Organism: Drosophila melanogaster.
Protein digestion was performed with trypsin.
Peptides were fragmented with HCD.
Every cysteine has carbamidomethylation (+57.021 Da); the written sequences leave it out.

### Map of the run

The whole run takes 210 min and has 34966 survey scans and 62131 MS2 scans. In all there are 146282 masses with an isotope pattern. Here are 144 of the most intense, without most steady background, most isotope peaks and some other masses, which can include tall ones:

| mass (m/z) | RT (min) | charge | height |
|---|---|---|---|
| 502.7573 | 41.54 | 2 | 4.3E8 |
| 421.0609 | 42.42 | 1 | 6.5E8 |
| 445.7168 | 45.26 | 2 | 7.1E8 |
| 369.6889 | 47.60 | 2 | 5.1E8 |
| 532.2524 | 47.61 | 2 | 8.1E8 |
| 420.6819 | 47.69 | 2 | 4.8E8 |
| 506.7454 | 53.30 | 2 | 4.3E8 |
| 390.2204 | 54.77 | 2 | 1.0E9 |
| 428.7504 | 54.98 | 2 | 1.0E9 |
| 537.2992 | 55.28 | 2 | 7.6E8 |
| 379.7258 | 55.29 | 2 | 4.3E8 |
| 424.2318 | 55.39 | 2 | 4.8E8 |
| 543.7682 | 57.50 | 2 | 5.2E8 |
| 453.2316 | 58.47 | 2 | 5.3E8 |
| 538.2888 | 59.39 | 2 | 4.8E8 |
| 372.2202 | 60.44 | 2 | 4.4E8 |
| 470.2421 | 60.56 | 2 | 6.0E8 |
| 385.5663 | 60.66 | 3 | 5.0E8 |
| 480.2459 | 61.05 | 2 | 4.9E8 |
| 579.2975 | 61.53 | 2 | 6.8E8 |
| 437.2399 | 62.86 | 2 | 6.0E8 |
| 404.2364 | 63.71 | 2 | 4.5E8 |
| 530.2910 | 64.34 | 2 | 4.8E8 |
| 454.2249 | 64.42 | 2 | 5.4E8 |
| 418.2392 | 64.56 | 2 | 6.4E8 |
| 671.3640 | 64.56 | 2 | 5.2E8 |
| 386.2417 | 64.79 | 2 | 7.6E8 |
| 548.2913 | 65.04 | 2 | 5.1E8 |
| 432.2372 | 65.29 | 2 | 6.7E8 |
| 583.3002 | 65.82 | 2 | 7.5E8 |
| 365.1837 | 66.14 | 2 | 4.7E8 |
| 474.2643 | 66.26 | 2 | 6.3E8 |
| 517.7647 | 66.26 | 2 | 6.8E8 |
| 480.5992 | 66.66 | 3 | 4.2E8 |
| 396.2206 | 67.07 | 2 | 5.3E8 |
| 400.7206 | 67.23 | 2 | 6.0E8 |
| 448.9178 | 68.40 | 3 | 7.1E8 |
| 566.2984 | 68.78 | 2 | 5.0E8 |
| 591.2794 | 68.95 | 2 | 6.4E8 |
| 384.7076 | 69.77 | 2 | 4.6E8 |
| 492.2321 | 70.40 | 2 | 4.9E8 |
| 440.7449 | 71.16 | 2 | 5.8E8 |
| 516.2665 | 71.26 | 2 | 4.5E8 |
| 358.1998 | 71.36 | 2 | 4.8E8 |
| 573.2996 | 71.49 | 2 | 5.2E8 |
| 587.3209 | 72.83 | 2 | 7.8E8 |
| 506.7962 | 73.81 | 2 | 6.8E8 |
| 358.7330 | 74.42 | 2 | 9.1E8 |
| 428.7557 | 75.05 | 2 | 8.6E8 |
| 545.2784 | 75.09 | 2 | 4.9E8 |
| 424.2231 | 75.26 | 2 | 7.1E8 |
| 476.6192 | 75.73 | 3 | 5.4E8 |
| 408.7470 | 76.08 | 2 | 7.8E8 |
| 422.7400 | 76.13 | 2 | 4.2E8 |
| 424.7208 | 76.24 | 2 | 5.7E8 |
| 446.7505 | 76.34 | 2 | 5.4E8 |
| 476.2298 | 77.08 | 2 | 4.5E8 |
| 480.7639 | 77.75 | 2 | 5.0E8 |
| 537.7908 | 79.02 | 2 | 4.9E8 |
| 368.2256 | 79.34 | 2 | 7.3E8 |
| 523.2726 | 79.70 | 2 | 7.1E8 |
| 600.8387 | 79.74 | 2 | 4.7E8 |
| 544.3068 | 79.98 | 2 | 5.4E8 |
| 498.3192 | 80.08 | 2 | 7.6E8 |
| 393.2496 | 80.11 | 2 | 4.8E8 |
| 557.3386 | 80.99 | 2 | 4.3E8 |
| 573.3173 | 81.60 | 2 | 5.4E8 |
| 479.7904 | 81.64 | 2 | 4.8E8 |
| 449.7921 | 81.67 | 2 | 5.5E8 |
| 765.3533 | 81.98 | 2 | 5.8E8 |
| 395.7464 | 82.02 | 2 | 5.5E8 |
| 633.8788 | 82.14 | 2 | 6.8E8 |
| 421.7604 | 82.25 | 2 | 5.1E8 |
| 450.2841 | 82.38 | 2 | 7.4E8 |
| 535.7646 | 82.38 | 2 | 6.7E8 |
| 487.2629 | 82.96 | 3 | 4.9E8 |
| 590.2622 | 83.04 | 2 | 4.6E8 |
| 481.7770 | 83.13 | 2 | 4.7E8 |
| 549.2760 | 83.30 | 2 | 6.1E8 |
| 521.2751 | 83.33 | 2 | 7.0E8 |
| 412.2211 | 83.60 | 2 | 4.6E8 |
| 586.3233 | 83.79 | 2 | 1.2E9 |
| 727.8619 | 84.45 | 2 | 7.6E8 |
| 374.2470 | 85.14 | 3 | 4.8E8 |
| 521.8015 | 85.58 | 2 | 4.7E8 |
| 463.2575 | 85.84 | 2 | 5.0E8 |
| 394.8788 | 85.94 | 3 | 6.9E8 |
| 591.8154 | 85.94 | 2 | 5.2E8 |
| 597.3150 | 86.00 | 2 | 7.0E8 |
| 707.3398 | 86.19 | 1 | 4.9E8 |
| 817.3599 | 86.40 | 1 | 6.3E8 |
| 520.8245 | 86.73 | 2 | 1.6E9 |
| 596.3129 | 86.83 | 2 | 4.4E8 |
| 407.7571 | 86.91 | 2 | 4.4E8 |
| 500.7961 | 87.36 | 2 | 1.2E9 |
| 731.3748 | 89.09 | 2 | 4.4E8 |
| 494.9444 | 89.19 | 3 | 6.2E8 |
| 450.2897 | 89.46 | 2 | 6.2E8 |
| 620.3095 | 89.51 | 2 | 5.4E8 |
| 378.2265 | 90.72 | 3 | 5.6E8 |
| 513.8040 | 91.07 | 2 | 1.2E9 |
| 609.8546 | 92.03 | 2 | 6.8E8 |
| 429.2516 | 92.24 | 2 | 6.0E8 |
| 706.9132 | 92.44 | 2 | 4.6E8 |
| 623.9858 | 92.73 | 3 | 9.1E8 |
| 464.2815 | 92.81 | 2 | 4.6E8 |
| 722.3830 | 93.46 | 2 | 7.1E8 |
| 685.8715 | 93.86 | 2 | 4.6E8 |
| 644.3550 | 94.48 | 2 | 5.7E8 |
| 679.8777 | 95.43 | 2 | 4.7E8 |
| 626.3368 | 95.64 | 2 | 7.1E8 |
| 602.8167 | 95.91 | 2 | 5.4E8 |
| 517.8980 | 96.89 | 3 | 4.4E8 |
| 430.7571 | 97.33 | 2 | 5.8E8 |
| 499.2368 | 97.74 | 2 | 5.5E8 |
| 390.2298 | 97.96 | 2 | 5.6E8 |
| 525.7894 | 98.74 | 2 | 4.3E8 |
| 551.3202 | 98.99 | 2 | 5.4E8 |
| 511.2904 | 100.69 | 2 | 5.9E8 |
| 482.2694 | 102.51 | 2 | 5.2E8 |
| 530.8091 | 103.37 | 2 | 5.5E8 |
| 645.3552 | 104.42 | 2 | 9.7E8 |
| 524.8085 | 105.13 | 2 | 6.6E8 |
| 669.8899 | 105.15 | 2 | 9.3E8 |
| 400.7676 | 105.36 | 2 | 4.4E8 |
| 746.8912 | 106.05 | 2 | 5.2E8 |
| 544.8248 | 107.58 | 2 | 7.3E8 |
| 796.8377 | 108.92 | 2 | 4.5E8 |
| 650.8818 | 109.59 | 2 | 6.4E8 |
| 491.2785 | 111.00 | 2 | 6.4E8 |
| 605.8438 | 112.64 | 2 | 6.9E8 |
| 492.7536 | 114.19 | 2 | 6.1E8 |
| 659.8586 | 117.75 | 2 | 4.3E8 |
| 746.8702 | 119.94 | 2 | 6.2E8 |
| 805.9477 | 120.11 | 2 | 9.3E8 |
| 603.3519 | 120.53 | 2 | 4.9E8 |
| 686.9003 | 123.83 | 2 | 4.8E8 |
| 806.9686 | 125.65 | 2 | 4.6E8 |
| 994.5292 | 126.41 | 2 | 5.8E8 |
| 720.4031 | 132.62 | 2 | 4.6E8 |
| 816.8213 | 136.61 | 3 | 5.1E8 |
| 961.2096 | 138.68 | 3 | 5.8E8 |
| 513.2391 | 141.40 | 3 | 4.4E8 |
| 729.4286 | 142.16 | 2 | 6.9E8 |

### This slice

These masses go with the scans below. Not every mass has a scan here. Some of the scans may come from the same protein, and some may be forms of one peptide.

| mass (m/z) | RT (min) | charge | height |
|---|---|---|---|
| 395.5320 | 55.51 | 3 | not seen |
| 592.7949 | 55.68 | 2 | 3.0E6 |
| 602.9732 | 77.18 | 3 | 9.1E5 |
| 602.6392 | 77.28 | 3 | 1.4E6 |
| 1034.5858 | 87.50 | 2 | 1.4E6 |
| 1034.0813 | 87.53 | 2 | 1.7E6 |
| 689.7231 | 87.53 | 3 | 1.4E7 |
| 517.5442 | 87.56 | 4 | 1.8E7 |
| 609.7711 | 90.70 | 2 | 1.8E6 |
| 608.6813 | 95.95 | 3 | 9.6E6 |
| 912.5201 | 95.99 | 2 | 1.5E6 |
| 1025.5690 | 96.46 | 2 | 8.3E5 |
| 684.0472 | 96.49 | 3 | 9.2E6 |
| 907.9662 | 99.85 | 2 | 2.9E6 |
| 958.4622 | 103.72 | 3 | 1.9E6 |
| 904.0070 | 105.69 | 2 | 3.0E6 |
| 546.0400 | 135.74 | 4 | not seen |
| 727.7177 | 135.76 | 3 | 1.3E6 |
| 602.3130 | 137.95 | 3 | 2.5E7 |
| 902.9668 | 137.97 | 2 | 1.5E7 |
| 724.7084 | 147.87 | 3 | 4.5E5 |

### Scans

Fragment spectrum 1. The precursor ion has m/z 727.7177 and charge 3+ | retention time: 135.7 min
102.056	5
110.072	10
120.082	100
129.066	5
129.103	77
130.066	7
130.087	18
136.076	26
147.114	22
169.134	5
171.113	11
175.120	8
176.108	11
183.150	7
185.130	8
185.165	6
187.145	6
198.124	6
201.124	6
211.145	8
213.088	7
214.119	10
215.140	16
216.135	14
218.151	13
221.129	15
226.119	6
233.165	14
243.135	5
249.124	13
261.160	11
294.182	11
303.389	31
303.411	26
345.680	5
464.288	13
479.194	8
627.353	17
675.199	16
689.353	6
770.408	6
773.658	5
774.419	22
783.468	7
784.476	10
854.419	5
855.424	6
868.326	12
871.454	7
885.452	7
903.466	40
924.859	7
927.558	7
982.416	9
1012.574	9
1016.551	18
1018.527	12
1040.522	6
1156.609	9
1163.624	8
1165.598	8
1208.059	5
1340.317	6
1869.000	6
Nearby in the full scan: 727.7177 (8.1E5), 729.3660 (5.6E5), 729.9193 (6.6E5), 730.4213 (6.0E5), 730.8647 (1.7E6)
Suggested sequence: FTKKPTDAEFLEFYGLFK (confident)
Fragment matches:
* 102.056 = immonium E
* 120.082 = immonium F
* 129.103 = y1-H2O
* 130.087 = y1-NH3
* 136.076 = immonium Y
* 147.114 = y1
* 171.113 = internal-GL
* 215.140 = internal-LE-CO
* 221.129 = a2
* 233.165 = internal-FL-CO
* 243.135 = internal-LE
* 249.124 = b2
* 261.160 = internal-FL
* 294.182 = y2
* 464.288 = y4
* 627.353 = y5
* 774.419 = y6
* 885.452 = y7-H2O
* 903.466 = y7
* 1016.551 = y8
* 1018.527 = b9
* 1163.624 = y9
* 1165.598 = b10

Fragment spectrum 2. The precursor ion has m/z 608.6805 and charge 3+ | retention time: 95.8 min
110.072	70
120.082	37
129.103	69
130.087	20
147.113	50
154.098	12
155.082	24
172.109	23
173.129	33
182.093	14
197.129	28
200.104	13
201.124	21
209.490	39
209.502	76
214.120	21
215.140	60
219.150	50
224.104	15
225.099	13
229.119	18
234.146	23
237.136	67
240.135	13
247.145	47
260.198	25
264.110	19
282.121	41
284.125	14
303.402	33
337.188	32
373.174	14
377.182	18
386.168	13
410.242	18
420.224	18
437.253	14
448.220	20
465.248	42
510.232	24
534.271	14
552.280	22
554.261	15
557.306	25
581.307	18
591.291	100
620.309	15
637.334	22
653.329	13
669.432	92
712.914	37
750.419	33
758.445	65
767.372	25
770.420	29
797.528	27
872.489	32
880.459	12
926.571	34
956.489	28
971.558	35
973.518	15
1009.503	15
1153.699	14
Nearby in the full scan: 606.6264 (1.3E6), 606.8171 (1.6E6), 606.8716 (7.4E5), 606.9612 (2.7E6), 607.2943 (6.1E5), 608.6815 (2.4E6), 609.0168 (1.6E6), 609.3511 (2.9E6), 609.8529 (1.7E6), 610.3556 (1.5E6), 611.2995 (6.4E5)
Suggested sequence: QATVGDVNIEKPGALALK (probable)
Fragment matches:
* 129.103 = y1-H2O
* 130.087 = y1-NH3
* 147.113 = y1
* 172.109 = a2
* 182.093 = b2-H2O
* 200.104 = b2
* 260.198 = y2
* 284.125 = b3-NH3
* 373.174 = internal-TVGD
* 386.168 = internal-GDVN
* 410.242 = internal-PGALA
* 554.261 = b6-H2O
* 653.329 = b7-H2O
* 669.432 = y7
* 712.914 = y14 2+
* 767.372 = b8-H2O
* 797.528 = y8
* 880.459 = b9-H2O
* 926.571 = y9
* 1009.503 = b10-H2O
* 1153.699 = y11

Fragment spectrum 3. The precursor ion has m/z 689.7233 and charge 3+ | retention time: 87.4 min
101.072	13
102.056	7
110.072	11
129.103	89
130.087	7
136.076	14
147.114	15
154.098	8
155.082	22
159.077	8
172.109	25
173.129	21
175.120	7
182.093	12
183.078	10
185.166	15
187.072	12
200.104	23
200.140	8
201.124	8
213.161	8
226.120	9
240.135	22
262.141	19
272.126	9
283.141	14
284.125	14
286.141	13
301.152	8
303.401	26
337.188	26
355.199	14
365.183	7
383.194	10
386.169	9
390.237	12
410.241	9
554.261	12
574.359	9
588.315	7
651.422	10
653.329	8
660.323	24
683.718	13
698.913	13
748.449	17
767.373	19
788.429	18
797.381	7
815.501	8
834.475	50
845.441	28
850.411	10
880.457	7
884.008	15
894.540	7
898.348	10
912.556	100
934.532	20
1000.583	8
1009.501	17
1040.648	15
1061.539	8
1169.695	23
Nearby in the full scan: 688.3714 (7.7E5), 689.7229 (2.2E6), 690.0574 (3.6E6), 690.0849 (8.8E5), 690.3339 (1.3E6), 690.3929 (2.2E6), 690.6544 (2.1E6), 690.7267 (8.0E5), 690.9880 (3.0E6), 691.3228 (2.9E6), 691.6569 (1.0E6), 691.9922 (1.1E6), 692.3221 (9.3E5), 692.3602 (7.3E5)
Compared with scan 2, this peptide measures about 243.13 Da heavier. Shared peaks include scan 2's b2 and y1. Moved by the same mass, divided by the ion's charge: scan 2's y7 to 912.556 (y9 here), y8 to 1040.648 (y10 here), y9 to 1169.695 (y11 here), y14 2+ to 834.475 (y16 2+ here).
Suggested sequence: QATVGDVNIEKPGALALKDK (confident)
Fragment matches:
* 101.072 = a1
* 102.056 = immonium E
* 129.103 = y1-H2O
* 130.087 = y1-NH3
* 147.114 = y1
* 155.082 = internal-PG
* 172.109 = a2
* 173.129 = internal-TV-CO
* 182.093 = b2-H2O
* 183.078 = b2-NH3
* 200.104 = b2
* 201.124 = internal-TV
* 226.120 = internal-PGA
* 262.141 = y2
* 272.126 = internal-VGD
* 283.141 = b3-H2O
* 284.125 = b3-NH3
* 301.152 = b3
* 337.188 = internal-EKP-H2O
* 355.199 = internal-EKP
* 383.194 = b4-NH3
* 386.169 = internal-GDVN
* 390.237 = y3
* 410.241 = internal-PGALA
* 554.261 = b6-H2O
* 574.359 = y5
* 653.329 = b7-H2O
* 683.718 = precursor-H2O 3+
* 698.913 = y13 2+
* 748.449 = y14 2+
* 767.373 = b8-H2O
* 815.501 = y8
* 834.475 = y16 2+
* 880.457 = b9-H2O
* 884.008 = y17 2+
* 894.540 = y9-H2O
* 912.556 = y9
* 934.532 = y18 2+
* 1009.501 = b10-H2O
* 1040.648 = y10
* 1169.695 = y11

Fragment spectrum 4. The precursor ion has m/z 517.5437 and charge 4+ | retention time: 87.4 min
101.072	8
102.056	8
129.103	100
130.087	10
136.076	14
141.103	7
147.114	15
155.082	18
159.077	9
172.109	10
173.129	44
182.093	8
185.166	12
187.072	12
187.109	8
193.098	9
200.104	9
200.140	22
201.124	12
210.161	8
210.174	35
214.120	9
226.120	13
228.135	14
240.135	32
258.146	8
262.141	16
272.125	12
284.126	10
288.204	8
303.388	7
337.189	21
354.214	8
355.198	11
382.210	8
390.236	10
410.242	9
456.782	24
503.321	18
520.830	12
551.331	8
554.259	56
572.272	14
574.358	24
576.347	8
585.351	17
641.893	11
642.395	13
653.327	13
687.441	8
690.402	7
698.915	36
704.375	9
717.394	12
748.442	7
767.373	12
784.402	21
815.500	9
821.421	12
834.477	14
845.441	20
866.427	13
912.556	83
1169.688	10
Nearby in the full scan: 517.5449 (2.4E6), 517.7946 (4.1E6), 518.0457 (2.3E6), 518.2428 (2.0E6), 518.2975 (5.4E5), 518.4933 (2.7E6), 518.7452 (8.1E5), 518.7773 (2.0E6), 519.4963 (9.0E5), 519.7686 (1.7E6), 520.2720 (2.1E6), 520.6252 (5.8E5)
Same neutral mass as scan 3, at another charge and at about the same time. Recurring here: that scan's y2, y3, y5, y8, y9, y11, y13 2+ and y16 2+.
Suggested sequence: QATVGDVNIEKPGALALKDK (confident)
Fragment matches:
* 101.072 = a1
* 102.056 = immonium E
* 129.103 = y1-H2O
* 130.087 = y1-NH3
* 147.114 = y1
* 155.082 = internal-PG
* 172.109 = a2
* 173.129 = internal-TV-CO
* 182.093 = b2-H2O
* 187.109 = y3-NH3 2+
* 200.104 = b2
* 200.140 = internal-NI-CO
* 201.124 = internal-TV
* 214.120 = internal-VN
* 226.120 = internal-PGA
* 228.135 = internal-NI
* 240.135 = internal-EK-H2O
* 258.146 = internal-EK
* 262.141 = y2
* 272.125 = internal-VGD
* 284.126 = b3-NH3
* 337.189 = internal-EKP-H2O
* 354.214 = internal-KPGA
* 355.198 = internal-EKP
* 382.210 = b4-H2O
* 390.236 = y3
* 410.242 = internal-PGALA
* 456.782 = y9 2+
* 503.321 = y4
* 520.830 = y10 2+
* 554.259 = b6-H2O
* 572.272 = b6
* 574.358 = y5
* 576.347 = y11-H2O 2+
* 585.351 = y11 2+
* 641.893 = y12 2+
* 642.395 = y12 2+ isotope
* 653.327 = b7-H2O
* 687.441 = y6
* 690.402 = y13-NH3 2+
* 698.915 = y13 2+
* 767.373 = b8-H2O
* 815.500 = y8
* 834.477 = y16 2+
* 912.556 = y9
* 1169.688 = y11

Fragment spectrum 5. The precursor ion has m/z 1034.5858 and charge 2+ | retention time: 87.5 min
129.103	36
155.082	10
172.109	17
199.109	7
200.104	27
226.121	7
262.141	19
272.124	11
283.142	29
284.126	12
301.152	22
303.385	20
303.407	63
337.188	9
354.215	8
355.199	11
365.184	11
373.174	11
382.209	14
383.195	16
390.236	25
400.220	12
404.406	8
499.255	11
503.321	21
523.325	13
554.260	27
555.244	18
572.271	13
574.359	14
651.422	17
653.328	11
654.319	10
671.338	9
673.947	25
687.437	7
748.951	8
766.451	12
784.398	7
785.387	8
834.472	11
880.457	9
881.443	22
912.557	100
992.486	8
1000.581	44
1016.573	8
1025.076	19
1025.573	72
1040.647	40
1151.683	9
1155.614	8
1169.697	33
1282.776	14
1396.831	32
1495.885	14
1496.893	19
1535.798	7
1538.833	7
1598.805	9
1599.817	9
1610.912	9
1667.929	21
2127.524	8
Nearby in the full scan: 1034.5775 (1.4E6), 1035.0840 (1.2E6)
Suggested sequence: QATVGDVNIEKPGALALKDK at M+1 (confident)
Fragment matches:
* 129.103 = y1-H2O
* 155.082 = internal-PG
* 172.109 = a2
* 200.104 = b2
* 226.121 = internal-PGA
* 262.141 = y2
* 272.124 = internal-VGD
* 283.142 = b3-H2O
* 284.126 = b3-NH3
* 301.152 = b3
* 337.188 = internal-EKP-H2O
* 354.215 = internal-KPGA
* 355.199 = internal-EKP
* 373.174 = internal-TVGD
* 382.209 = b4-H2O
* 383.195 = b4-NH3
* 390.236 = y3
* 400.220 = b4
* 503.321 = y4
* 523.325 = internal-PGALAL
* 554.260 = b6-H2O
* 555.244 = b6-NH3
* 572.271 = b6
* 574.359 = y5
* 653.328 = b7-H2O
* 654.319 = b7-NH3
* 671.338 = b7
* 687.437 = y6
* 785.387 = b8
* 834.472 = y16 2+
* 880.457 = b9-H2O
* 881.443 = b9-NH3
* 912.557 = y9
* 1025.076 = precursor-H2O 2+
* 1025.573 = precursor-NH3 2+
* 1040.647 = y10
* 1151.683 = y11-H2O
* 1155.614 = b11
* 1169.697 = y11
* 1282.776 = y12
* 1396.831 = y13
* 1495.885 = y14
* 1496.893 = y14 isotope
* 1610.912 = y15
* 1667.929 = y16

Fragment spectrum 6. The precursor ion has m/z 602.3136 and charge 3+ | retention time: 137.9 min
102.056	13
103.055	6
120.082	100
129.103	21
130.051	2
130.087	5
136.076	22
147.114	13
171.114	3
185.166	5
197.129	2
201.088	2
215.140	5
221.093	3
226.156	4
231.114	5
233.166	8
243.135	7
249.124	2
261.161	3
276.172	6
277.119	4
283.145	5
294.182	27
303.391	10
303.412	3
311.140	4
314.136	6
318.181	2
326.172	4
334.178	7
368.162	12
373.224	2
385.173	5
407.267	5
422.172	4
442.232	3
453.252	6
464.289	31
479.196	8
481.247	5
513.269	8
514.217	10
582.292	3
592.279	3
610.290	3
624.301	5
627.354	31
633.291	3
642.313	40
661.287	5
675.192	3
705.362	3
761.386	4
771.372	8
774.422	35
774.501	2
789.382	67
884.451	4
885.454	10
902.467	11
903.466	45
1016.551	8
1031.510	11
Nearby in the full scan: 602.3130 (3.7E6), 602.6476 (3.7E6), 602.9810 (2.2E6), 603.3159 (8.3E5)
Compared with scan 1, this peptide measures about 376.21 Da lighter. The peaks in common include scan 1's y1, y2, y4, y5, y6, y7 and y8. Moved by the same mass: scan 1's b9 to 642.313 (b6 here), b10 to 789.382 (b7 here).
Suggested sequence: KPTDAEFLEFYGLFK (confident)
Fragment matches:
* 102.056 = immonium E
* 120.082 = immonium F
* 129.103 = y1-H2O
* 130.087 = y1-NH3
* 136.076 = immonium Y
* 147.114 = y1
* 171.114 = internal-GL
* 201.088 = internal-AE
* 215.140 = internal-LE-CO
* 221.093 = internal-YG
* 226.156 = b2
* 233.166 = internal-FL-CO
* 243.135 = internal-LE
* 249.124 = internal-EF-CO
* 261.161 = internal-FL
* 276.172 = y2-H2O
* 277.119 = internal-EF
* 283.145 = internal-FY-CO
* 294.182 = y2
* 311.140 = internal-FY
* 314.136 = internal-PTD
* 318.181 = internal-GLF
* 334.178 = internal-YGL
* 368.162 = internal-FYG
* 385.173 = internal-PTDA
* 407.267 = y3
* 442.232 = b4
* 464.289 = y4
* 481.247 = internal-FYGL
* 513.269 = b5
* 514.217 = internal-PTDAE
* 624.301 = b6-H2O
* 627.354 = y5
* 642.313 = b6
* 661.287 = internal-PTDAEF
* 761.386 = a7
* 771.372 = b7-H2O
* 774.422 = y6
* 789.382 = b7
* 884.451 = b8-H2O
* 885.454 = y7-H2O
* 902.467 = b8
* 903.466 = y7
* 1016.551 = y8
* 1031.510 = b9

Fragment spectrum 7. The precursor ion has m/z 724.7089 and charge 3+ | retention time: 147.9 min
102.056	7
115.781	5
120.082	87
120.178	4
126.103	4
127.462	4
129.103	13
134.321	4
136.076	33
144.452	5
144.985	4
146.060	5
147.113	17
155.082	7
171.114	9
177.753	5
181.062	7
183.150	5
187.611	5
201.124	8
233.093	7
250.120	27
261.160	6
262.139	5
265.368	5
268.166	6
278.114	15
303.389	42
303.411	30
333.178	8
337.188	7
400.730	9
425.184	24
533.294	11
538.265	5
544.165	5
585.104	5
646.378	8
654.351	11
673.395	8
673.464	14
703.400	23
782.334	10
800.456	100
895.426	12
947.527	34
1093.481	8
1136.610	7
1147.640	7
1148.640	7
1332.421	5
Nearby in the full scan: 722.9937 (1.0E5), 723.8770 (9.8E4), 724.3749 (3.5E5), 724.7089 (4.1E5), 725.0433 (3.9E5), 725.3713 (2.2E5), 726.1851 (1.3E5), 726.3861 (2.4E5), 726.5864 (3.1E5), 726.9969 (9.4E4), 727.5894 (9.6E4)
Suggested sequence: unidentified

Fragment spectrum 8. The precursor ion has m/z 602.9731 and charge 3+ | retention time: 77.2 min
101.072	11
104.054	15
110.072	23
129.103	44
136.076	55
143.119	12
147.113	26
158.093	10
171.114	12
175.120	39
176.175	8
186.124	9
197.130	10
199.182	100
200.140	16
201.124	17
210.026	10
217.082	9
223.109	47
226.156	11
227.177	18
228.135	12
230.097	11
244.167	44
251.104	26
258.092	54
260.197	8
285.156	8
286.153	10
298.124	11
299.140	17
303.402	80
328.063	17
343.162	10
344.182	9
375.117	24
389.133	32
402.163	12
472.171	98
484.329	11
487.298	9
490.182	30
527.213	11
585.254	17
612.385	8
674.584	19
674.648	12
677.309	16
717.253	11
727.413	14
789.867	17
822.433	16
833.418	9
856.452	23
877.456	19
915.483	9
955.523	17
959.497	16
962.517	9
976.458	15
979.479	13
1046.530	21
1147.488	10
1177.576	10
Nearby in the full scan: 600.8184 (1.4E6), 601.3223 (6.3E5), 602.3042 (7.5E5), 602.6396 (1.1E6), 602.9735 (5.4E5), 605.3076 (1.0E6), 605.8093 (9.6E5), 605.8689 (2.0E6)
Suggested sequence: IITDNAMSHQYVSTPK at M+2 (probable)
Fragment matches:
* 101.072 = immonium Q
* 104.054 = immonium M
* 110.072 = immonium H
* 129.103 = y1-H2O
* 136.076 = immonium Y
* 147.113 = y1
* 199.182 = a2
* 226.156 = y2-H2O
* 227.177 = b2
* 244.167 = y2
* 402.163 = internal-TDNA
* 789.867 = y14 2+
* 822.433 = y7
* 959.497 = y8
* 1046.530 = y9
* 1177.576 = y10

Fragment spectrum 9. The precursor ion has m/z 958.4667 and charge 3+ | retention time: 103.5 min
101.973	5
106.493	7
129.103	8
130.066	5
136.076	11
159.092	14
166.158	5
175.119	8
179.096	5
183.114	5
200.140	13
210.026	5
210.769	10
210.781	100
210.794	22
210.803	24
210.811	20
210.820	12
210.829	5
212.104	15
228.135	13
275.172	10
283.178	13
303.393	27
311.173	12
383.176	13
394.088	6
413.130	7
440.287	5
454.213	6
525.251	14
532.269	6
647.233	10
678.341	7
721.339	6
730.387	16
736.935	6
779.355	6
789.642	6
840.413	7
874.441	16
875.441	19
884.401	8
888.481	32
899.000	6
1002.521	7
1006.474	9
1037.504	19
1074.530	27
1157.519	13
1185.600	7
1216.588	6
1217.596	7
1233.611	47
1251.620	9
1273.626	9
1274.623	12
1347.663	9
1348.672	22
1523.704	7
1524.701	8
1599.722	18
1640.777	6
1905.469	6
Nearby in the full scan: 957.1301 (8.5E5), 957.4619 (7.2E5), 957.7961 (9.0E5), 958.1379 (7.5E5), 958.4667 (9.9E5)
Suggested sequence: none found

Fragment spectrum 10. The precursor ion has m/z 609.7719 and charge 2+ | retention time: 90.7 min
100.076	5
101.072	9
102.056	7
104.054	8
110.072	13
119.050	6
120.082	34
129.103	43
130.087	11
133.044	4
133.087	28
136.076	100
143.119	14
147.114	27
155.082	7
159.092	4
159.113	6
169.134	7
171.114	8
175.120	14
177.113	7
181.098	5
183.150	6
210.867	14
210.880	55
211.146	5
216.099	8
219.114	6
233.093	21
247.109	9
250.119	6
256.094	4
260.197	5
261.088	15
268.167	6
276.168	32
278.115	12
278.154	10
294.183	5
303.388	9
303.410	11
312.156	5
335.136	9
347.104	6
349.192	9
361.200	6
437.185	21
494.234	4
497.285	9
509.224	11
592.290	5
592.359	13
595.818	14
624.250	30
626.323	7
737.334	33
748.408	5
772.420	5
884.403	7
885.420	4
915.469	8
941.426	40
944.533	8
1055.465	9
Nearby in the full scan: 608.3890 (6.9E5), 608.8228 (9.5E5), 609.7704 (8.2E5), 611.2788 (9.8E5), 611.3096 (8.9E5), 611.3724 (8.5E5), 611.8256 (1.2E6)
Suggested sequence: YNGFIDCAMK (confident)
Fragment matches:
* 104.054 = immonium M
* 120.082 = immonium F
* 129.103 = y1-H2O
* 130.087 = y1-NH3
* 133.044 = immonium C(cam)
* 136.076 = immonium Y
* 147.114 = y1
* 250.119 = a2
* 261.088 = b2-NH3
* 278.115 = b2
* 278.154 = y2
* 335.136 = b3
* 347.104 = internal-DCA
* 349.192 = y3
* 509.224 = y4
* 624.250 = y5
* 737.334 = y6
* 884.403 = y7
* 941.426 = y8
* 1055.465 = y9

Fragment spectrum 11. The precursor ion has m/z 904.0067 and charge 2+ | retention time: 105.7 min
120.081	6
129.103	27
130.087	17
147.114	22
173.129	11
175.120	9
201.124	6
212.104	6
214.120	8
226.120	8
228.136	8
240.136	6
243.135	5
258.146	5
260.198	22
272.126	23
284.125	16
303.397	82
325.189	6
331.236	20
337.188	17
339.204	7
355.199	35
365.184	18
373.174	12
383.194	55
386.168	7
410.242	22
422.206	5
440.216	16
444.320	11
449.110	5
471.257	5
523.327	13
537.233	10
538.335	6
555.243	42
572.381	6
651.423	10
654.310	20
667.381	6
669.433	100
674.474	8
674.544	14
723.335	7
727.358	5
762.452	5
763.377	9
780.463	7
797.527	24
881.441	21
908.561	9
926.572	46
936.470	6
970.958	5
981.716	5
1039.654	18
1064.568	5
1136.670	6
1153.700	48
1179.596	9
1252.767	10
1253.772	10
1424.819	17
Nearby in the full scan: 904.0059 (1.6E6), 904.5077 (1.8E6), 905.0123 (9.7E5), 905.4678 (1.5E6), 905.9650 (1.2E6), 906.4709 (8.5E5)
Compared with scan 2, this peptide measures about 17.02 Da lighter. The peaks in common include that scan's y1, y2, y7, y8, y9 and y11.
Suggested sequence: [Gln->pyro-Glu]-QATVGDVNIEKPGALALK (confident)
Fragment matches:
* 129.103 = y1-H2O
* 130.087 = y1-NH3
* 147.114 = y1
* 173.129 = internal-TV-CO
* 201.124 = internal-TV
* 214.120 = internal-VN
* 226.120 = internal-PGA
* 228.136 = internal-NI
* 240.136 = internal-EK-H2O
* 243.135 = internal-IE
* 258.146 = internal-EK
* 260.198 = y2
* 272.126 = internal-VGD
* 284.125 = b3
* 331.236 = y3
* 339.204 = internal-PGAL
* 355.199 = a4
* 365.184 = b4-H2O
* 373.174 = internal-TVGD
* 383.194 = b4
* 386.168 = internal-GDVN
* 410.242 = internal-PGALA
* 422.206 = b5-H2O
* 440.216 = b5
* 444.320 = y4
* 523.327 = internal-PGALAL
* 537.233 = b6-H2O
* 555.243 = b6
* 572.381 = y6
* 654.310 = b7
* 669.433 = y7
* 762.452 = y15 2+
* 797.527 = y8
* 881.441 = b9
* 908.561 = y9-H2O
* 926.572 = y9
* 1039.654 = y10
* 1136.670 = y11-NH3
* 1153.700 = y11
* 1252.767 = y12
* 1253.772 = y12 isotope
* 1424.819 = y14

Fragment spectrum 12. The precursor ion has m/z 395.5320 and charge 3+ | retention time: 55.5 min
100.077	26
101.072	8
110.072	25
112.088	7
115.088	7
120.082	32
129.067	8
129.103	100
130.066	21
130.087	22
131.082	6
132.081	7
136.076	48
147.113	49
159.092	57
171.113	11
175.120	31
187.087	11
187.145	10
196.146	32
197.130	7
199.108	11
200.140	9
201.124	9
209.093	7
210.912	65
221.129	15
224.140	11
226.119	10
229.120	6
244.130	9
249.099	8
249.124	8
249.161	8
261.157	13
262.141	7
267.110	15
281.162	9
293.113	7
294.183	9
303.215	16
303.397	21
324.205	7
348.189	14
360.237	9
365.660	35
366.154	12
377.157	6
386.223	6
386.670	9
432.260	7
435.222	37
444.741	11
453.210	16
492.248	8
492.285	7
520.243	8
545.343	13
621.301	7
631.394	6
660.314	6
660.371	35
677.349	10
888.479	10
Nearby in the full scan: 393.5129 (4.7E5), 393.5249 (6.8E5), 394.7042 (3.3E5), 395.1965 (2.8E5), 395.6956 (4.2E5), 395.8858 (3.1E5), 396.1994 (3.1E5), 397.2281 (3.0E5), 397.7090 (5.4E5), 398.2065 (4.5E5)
Suggested sequence: AKYEAWSSNK at M+1 (confident)
Fragment matches:
* 129.103 = y1-H2O
* 130.087 = y1-NH3
* 131.082 = y2 2+
* 136.076 = immonium Y
* 147.113 = y1
* 159.092 = immonium W
* 200.140 = b2
* 244.130 = y2-NH3
* 261.157 = y2
* 348.189 = y3
* 435.222 = y4
* 453.210 = b8-H2O 2+
* 492.248 = b4
* 621.301 = y5

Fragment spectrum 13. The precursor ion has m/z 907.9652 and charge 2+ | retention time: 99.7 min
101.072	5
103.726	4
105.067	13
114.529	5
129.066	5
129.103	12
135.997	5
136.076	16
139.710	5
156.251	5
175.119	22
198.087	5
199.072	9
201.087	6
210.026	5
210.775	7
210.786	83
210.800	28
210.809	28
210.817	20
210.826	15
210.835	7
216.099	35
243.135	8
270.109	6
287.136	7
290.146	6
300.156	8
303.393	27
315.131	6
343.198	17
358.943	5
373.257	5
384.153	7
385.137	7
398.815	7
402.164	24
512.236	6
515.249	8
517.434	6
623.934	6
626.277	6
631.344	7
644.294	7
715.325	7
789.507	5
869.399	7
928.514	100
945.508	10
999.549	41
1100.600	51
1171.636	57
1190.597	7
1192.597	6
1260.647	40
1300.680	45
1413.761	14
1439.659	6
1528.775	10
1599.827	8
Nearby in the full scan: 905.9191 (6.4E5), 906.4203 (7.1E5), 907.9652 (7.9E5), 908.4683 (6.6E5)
Suggested sequence: SQADLEATAPTVEEVVR (confident)
Fragment matches:
* 101.072 = immonium Q
* 175.119 = y1
* 198.087 = b2-H2O
* 199.072 = b2-NH3
* 201.087 = internal-EA
* 216.099 = b2
* 243.135 = internal-LE
* 270.109 = b3-NH3
* 287.136 = b3
* 300.156 = internal-ADL
* 315.131 = internal-QAD
* 373.257 = y3
* 384.153 = b4-H2O
* 385.137 = b4-NH3
* 402.164 = b4
* 515.249 = b5
* 626.277 = b6-H2O
* 631.344 = y5
* 644.294 = b6
* 715.325 = b7
* 869.399 = b9-H2O
* 928.514 = y8
* 999.549 = y9
* 1100.600 = y10
* 1171.636 = y11
* 1300.680 = y12
* 1413.761 = y13
* 1599.827 = y15

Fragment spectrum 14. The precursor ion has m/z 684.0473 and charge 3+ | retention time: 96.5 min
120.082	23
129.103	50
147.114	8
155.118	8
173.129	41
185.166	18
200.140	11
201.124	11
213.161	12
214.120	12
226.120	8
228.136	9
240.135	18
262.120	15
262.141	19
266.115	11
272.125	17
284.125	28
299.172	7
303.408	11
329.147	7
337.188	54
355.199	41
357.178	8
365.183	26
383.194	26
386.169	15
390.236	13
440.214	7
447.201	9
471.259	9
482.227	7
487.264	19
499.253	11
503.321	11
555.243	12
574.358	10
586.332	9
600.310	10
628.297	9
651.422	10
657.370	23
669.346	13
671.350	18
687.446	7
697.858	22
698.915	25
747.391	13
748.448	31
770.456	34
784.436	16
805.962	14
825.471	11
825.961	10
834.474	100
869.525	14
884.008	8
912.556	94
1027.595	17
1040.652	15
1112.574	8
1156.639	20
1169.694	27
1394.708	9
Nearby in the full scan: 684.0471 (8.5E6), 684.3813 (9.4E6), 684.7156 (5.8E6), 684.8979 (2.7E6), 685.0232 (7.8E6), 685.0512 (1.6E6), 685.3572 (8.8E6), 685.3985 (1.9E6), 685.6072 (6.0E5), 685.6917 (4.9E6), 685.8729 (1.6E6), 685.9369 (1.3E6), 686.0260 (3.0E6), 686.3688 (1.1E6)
Relative to scan 4, this peptide measures about 17.03 Da lighter. Shared peaks include scan 4's y3, y4, y5, y6, y9, y11, y13 2+ and y16 2+. Moved by the same mass: that scan's b6 to 555.243.
Suggested sequence: [Gln->pyro-Glu]-QATVGDVNIEKPGALALKDK (confident)
Fragment matches:
* 129.103 = y1-H2O
* 147.114 = y1
* 173.129 = internal-TV-CO
* 200.140 = internal-NI-CO
* 201.124 = internal-TV
* 214.120 = internal-VN
* 226.120 = internal-PGA
* 228.136 = internal-NI
* 262.141 = y2
* 266.115 = b3-H2O
* 272.125 = internal-VGD
* 284.125 = b3
* 329.147 = internal-DVN
* 355.199 = a4
* 357.178 = internal-NIE
* 365.183 = b4-H2O
* 383.194 = b4
* 386.169 = internal-GDVN
* 390.236 = y3
* 440.214 = b5
* 503.321 = y4
* 555.243 = b6
* 574.358 = y5
* 687.446 = y6
* 698.915 = y13 2+
* 748.448 = y14 2+
* 805.962 = y15 2+
* 825.471 = y16-H2O 2+
* 825.961 = y16-NH3 2+
* 834.474 = y16 2+
* 884.008 = y17 2+
* 912.556 = y9
* 1040.652 = y10
* 1169.694 = y11
Further peaks fit a co-eluting peptide: FNNALVGPQDNVIAHAASSK, charge 3, m/z 685.02; its peaks: b2 262.120, b4 447.201, y6 600.310, y7 671.350, y8 784.436, y11 1112.574, y14 1394.708

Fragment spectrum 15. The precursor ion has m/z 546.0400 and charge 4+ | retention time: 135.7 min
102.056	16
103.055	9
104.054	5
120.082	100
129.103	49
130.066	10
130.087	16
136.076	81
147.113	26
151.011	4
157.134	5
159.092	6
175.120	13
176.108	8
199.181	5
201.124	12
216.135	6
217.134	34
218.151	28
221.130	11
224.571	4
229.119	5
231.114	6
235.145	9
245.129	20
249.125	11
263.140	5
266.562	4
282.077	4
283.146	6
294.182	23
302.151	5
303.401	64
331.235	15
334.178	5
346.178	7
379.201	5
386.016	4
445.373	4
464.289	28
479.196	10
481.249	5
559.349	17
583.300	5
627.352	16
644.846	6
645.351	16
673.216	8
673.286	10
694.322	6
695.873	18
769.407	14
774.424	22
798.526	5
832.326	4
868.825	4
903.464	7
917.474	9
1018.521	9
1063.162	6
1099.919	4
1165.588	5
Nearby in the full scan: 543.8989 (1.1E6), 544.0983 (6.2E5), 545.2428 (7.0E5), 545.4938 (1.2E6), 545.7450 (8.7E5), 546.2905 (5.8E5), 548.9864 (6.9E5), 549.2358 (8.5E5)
The same neutral mass as scan 1, at another charge and at about the same time. Shared peaks include that scan's b9, b10, y1, y2, y4, y5, y6 and y7.
Suggested sequence: FTKKPTDAEFLEFYGLFK (confident)
Fragment matches:
* 102.056 = immonium E
* 120.082 = immonium F
* 129.103 = y1-H2O
* 130.087 = y1-NH3
* 136.076 = immonium Y
* 147.113 = y1
* 221.130 = a2
* 231.114 = b2-H2O
* 235.145 = b6 3+
* 249.125 = b2
* 294.182 = y2
* 334.178 = internal-YGL
* 379.201 = y6-NH3 2+
* 464.289 = y4
* 481.249 = internal-FYGL
* 583.300 = b10 2+
* 627.352 = y5
* 774.424 = y6
* 903.464 = y7
* 1018.521 = b9
* 1165.588 = b10

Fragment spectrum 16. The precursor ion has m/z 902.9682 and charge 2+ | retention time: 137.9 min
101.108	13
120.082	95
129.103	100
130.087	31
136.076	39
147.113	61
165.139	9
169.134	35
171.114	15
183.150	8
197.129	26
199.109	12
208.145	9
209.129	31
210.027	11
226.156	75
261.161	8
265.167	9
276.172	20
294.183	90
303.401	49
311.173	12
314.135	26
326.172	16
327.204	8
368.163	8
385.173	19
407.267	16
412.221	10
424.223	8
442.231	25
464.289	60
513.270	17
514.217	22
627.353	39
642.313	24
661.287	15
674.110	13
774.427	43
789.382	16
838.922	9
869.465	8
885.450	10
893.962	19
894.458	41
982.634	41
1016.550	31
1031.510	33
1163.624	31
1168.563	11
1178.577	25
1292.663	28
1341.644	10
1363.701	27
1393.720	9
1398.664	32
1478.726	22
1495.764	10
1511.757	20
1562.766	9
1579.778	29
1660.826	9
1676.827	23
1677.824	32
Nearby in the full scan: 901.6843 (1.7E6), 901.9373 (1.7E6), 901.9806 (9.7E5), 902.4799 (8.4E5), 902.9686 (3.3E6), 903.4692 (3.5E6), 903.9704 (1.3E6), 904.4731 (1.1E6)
Same neutral mass as scan 6, in a different charge state and at about the same time. Recurring here: scan 6's b9, y1, y2, y3, y4, y5, y6 and y8.
Suggested sequence: KPTDAEFLEFYGLFK (confident)
Fragment matches:
* 101.108 = a1
* 120.082 = immonium F
* 129.103 = y1-H2O
* 130.087 = y1-NH3
* 136.076 = immonium Y
* 147.113 = y1
* 171.114 = internal-GL
* 199.109 = internal-PT
* 208.145 = b2-H2O
* 209.129 = b2-NH3
* 226.156 = b2
* 261.161 = internal-FL
* 276.172 = y2-H2O
* 294.183 = y2
* 314.135 = internal-PTD
* 327.204 = b3
* 368.163 = internal-FYG
* 385.173 = internal-PTDA
* 407.267 = y3
* 424.223 = b4-H2O
* 442.231 = b4
* 464.289 = y4
* 513.270 = b5
* 514.217 = internal-PTDAE
* 627.353 = y5
* 642.313 = b6
* 661.287 = internal-PTDAEF
* 774.427 = y6
* 789.382 = b7
* 838.922 = y14 2+
* 893.962 = precursor-H2O 2+
* 894.458 = precursor-NH3 2+
* 1016.550 = y8
* 1031.510 = b9
* 1163.624 = y9
* 1178.577 = b10
* 1292.663 = y10
* 1341.644 = b11
* 1363.701 = y11
* 1398.664 = b12
* 1478.726 = y12
* 1511.757 = b13
* 1579.778 = y13
* 1676.827 = y14
* 1677.824 = y14 isotope

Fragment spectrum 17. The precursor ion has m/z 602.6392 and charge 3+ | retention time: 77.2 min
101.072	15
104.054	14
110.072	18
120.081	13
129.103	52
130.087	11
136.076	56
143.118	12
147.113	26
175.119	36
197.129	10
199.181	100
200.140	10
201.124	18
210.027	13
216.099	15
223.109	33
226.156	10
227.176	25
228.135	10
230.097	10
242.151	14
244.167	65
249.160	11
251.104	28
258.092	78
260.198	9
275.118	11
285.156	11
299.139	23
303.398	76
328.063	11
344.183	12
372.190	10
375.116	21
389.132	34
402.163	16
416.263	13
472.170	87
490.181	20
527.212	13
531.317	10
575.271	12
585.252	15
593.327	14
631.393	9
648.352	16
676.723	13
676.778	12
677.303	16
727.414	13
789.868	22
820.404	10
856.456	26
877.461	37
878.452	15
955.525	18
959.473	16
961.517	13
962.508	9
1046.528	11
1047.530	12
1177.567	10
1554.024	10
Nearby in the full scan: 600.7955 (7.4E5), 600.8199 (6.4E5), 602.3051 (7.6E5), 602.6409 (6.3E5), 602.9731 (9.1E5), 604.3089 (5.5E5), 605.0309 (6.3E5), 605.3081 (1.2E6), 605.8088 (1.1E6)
Suggested sequence: IITDNAMSHQYVSTPK at M+1 (probable)
Fragment matches:
* 101.072 = immonium Q
* 104.054 = immonium M
* 110.072 = immonium H
* 129.103 = y1-H2O
* 130.087 = y1-NH3
* 136.076 = immonium Y
* 147.113 = y1
* 199.181 = a2
* 226.156 = y2-H2O
* 227.176 = b2
* 244.167 = y2
* 402.163 = internal-TDNA
* 531.317 = y5
* 789.868 = y14 2+
* 1046.528 = y9
* 1047.530 = y9 isotope
* 1177.567 = y10

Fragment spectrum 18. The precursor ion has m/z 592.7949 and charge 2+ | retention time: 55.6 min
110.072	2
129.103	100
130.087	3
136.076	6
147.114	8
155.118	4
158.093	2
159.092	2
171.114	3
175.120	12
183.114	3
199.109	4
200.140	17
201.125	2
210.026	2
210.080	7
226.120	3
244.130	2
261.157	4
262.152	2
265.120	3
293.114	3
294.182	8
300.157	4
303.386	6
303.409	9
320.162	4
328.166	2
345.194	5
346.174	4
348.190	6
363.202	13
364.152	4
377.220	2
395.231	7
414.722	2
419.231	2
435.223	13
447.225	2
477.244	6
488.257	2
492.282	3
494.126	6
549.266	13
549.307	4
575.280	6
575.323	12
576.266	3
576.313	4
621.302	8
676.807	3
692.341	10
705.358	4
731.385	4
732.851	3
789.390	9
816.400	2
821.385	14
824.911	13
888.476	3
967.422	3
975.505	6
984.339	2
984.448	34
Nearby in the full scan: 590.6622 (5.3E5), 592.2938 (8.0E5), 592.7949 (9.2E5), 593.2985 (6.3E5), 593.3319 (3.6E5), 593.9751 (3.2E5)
Suggested sequence: AKYEAWSSNK at M+1 (confident)
Fragment matches:
* 129.103 = y1-H2O
* 130.087 = y1-NH3
* 136.076 = immonium Y
* 147.114 = y1
* 159.092 = immonium W
* 183.114 = b2-NH3
* 200.140 = b2
* 244.130 = y2-NH3
* 261.157 = y2
* 345.194 = b3-H2O
* 348.190 = y3
* 363.202 = b3
* 364.152 = internal-YEA
* 435.223 = y4
* 621.302 = y5
* 692.341 = y6
* 821.385 = y7
* 967.422 = y8-NH3
* 984.448 = y8

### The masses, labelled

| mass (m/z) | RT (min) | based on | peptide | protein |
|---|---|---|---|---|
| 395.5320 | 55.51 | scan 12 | AKYEAWSSNK at M+1 | IP16171p (B3LF68) |
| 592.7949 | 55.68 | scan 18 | AKYEAWSSNK at M+1 | IP16171p (B3LF68) |
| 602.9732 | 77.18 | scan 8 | IITDNAMSHQYVSTPK at M+2 | GH13054p (Q9VKZ5) |
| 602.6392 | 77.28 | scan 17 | IITDNAMSHQYVSTPK at M+1 | GH13054p (Q9VKZ5) |
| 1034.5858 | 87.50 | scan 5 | QATVGDVNIEKPGALALKDK at M+1 | IP16171p (B3LF68) |
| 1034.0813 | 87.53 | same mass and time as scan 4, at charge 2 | QATVGDVNIEKPGALALKDK | IP16171p (B3LF68) |
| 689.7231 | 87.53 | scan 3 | QATVGDVNIEKPGALALKDK | IP16171p (B3LF68) |
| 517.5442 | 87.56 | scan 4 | QATVGDVNIEKPGALALKDK | IP16171p (B3LF68) |
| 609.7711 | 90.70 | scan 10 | YNGFIDCAMK | GH13054p (Q9VKZ5) |
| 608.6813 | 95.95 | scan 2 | QATVGDVNIEKPGALALK | IP16171p (B3LF68) |
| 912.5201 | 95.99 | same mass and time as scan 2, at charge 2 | QATVGDVNIEKPGALALK | IP16171p (B3LF68) |
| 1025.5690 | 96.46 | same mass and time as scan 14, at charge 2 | [Gln->pyro-Glu]-QATVGDVNIEKPGALALKDK | IP16171p (B3LF68) |
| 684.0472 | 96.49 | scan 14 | [Gln->pyro-Glu]-QATVGDVNIEKPGALALKDK | IP16171p (B3LF68) |
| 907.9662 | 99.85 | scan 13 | SQADLEATAPTVEEVVR | GH13054p (Q9VKZ5) |
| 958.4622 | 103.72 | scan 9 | unknown | - |
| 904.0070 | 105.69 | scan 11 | [Gln->pyro-Glu]-QATVGDVNIEKPGALALK | IP16171p (B3LF68) |
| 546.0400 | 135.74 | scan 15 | FTKKPTDAEFLEFYGLFK | IP16171p (B3LF68) |
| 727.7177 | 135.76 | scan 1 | FTKKPTDAEFLEFYGLFK | IP16171p (B3LF68) |
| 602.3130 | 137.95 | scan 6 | KPTDAEFLEFYGLFK | IP16171p (B3LF68) |
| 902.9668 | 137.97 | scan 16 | KPTDAEFLEFYGLFK | IP16171p (B3LF68) |
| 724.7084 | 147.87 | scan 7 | unknown | - |

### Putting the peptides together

- Scans 1, 2, 3, 4, 5, 6, 11, 12, 14, 15, 16 and 18: 5 peptides of IP16171p (CG8628-RA, B3LF68). These scans cover residues 25-72 of its 95 residues.
- Scans 8, 10, 13 and 17: 3 peptides of GH13054p (Dmel\CG4995, Q9VKZ5). These scans cover residues 264-273, 337-353 and 355-370 of its 399 residues.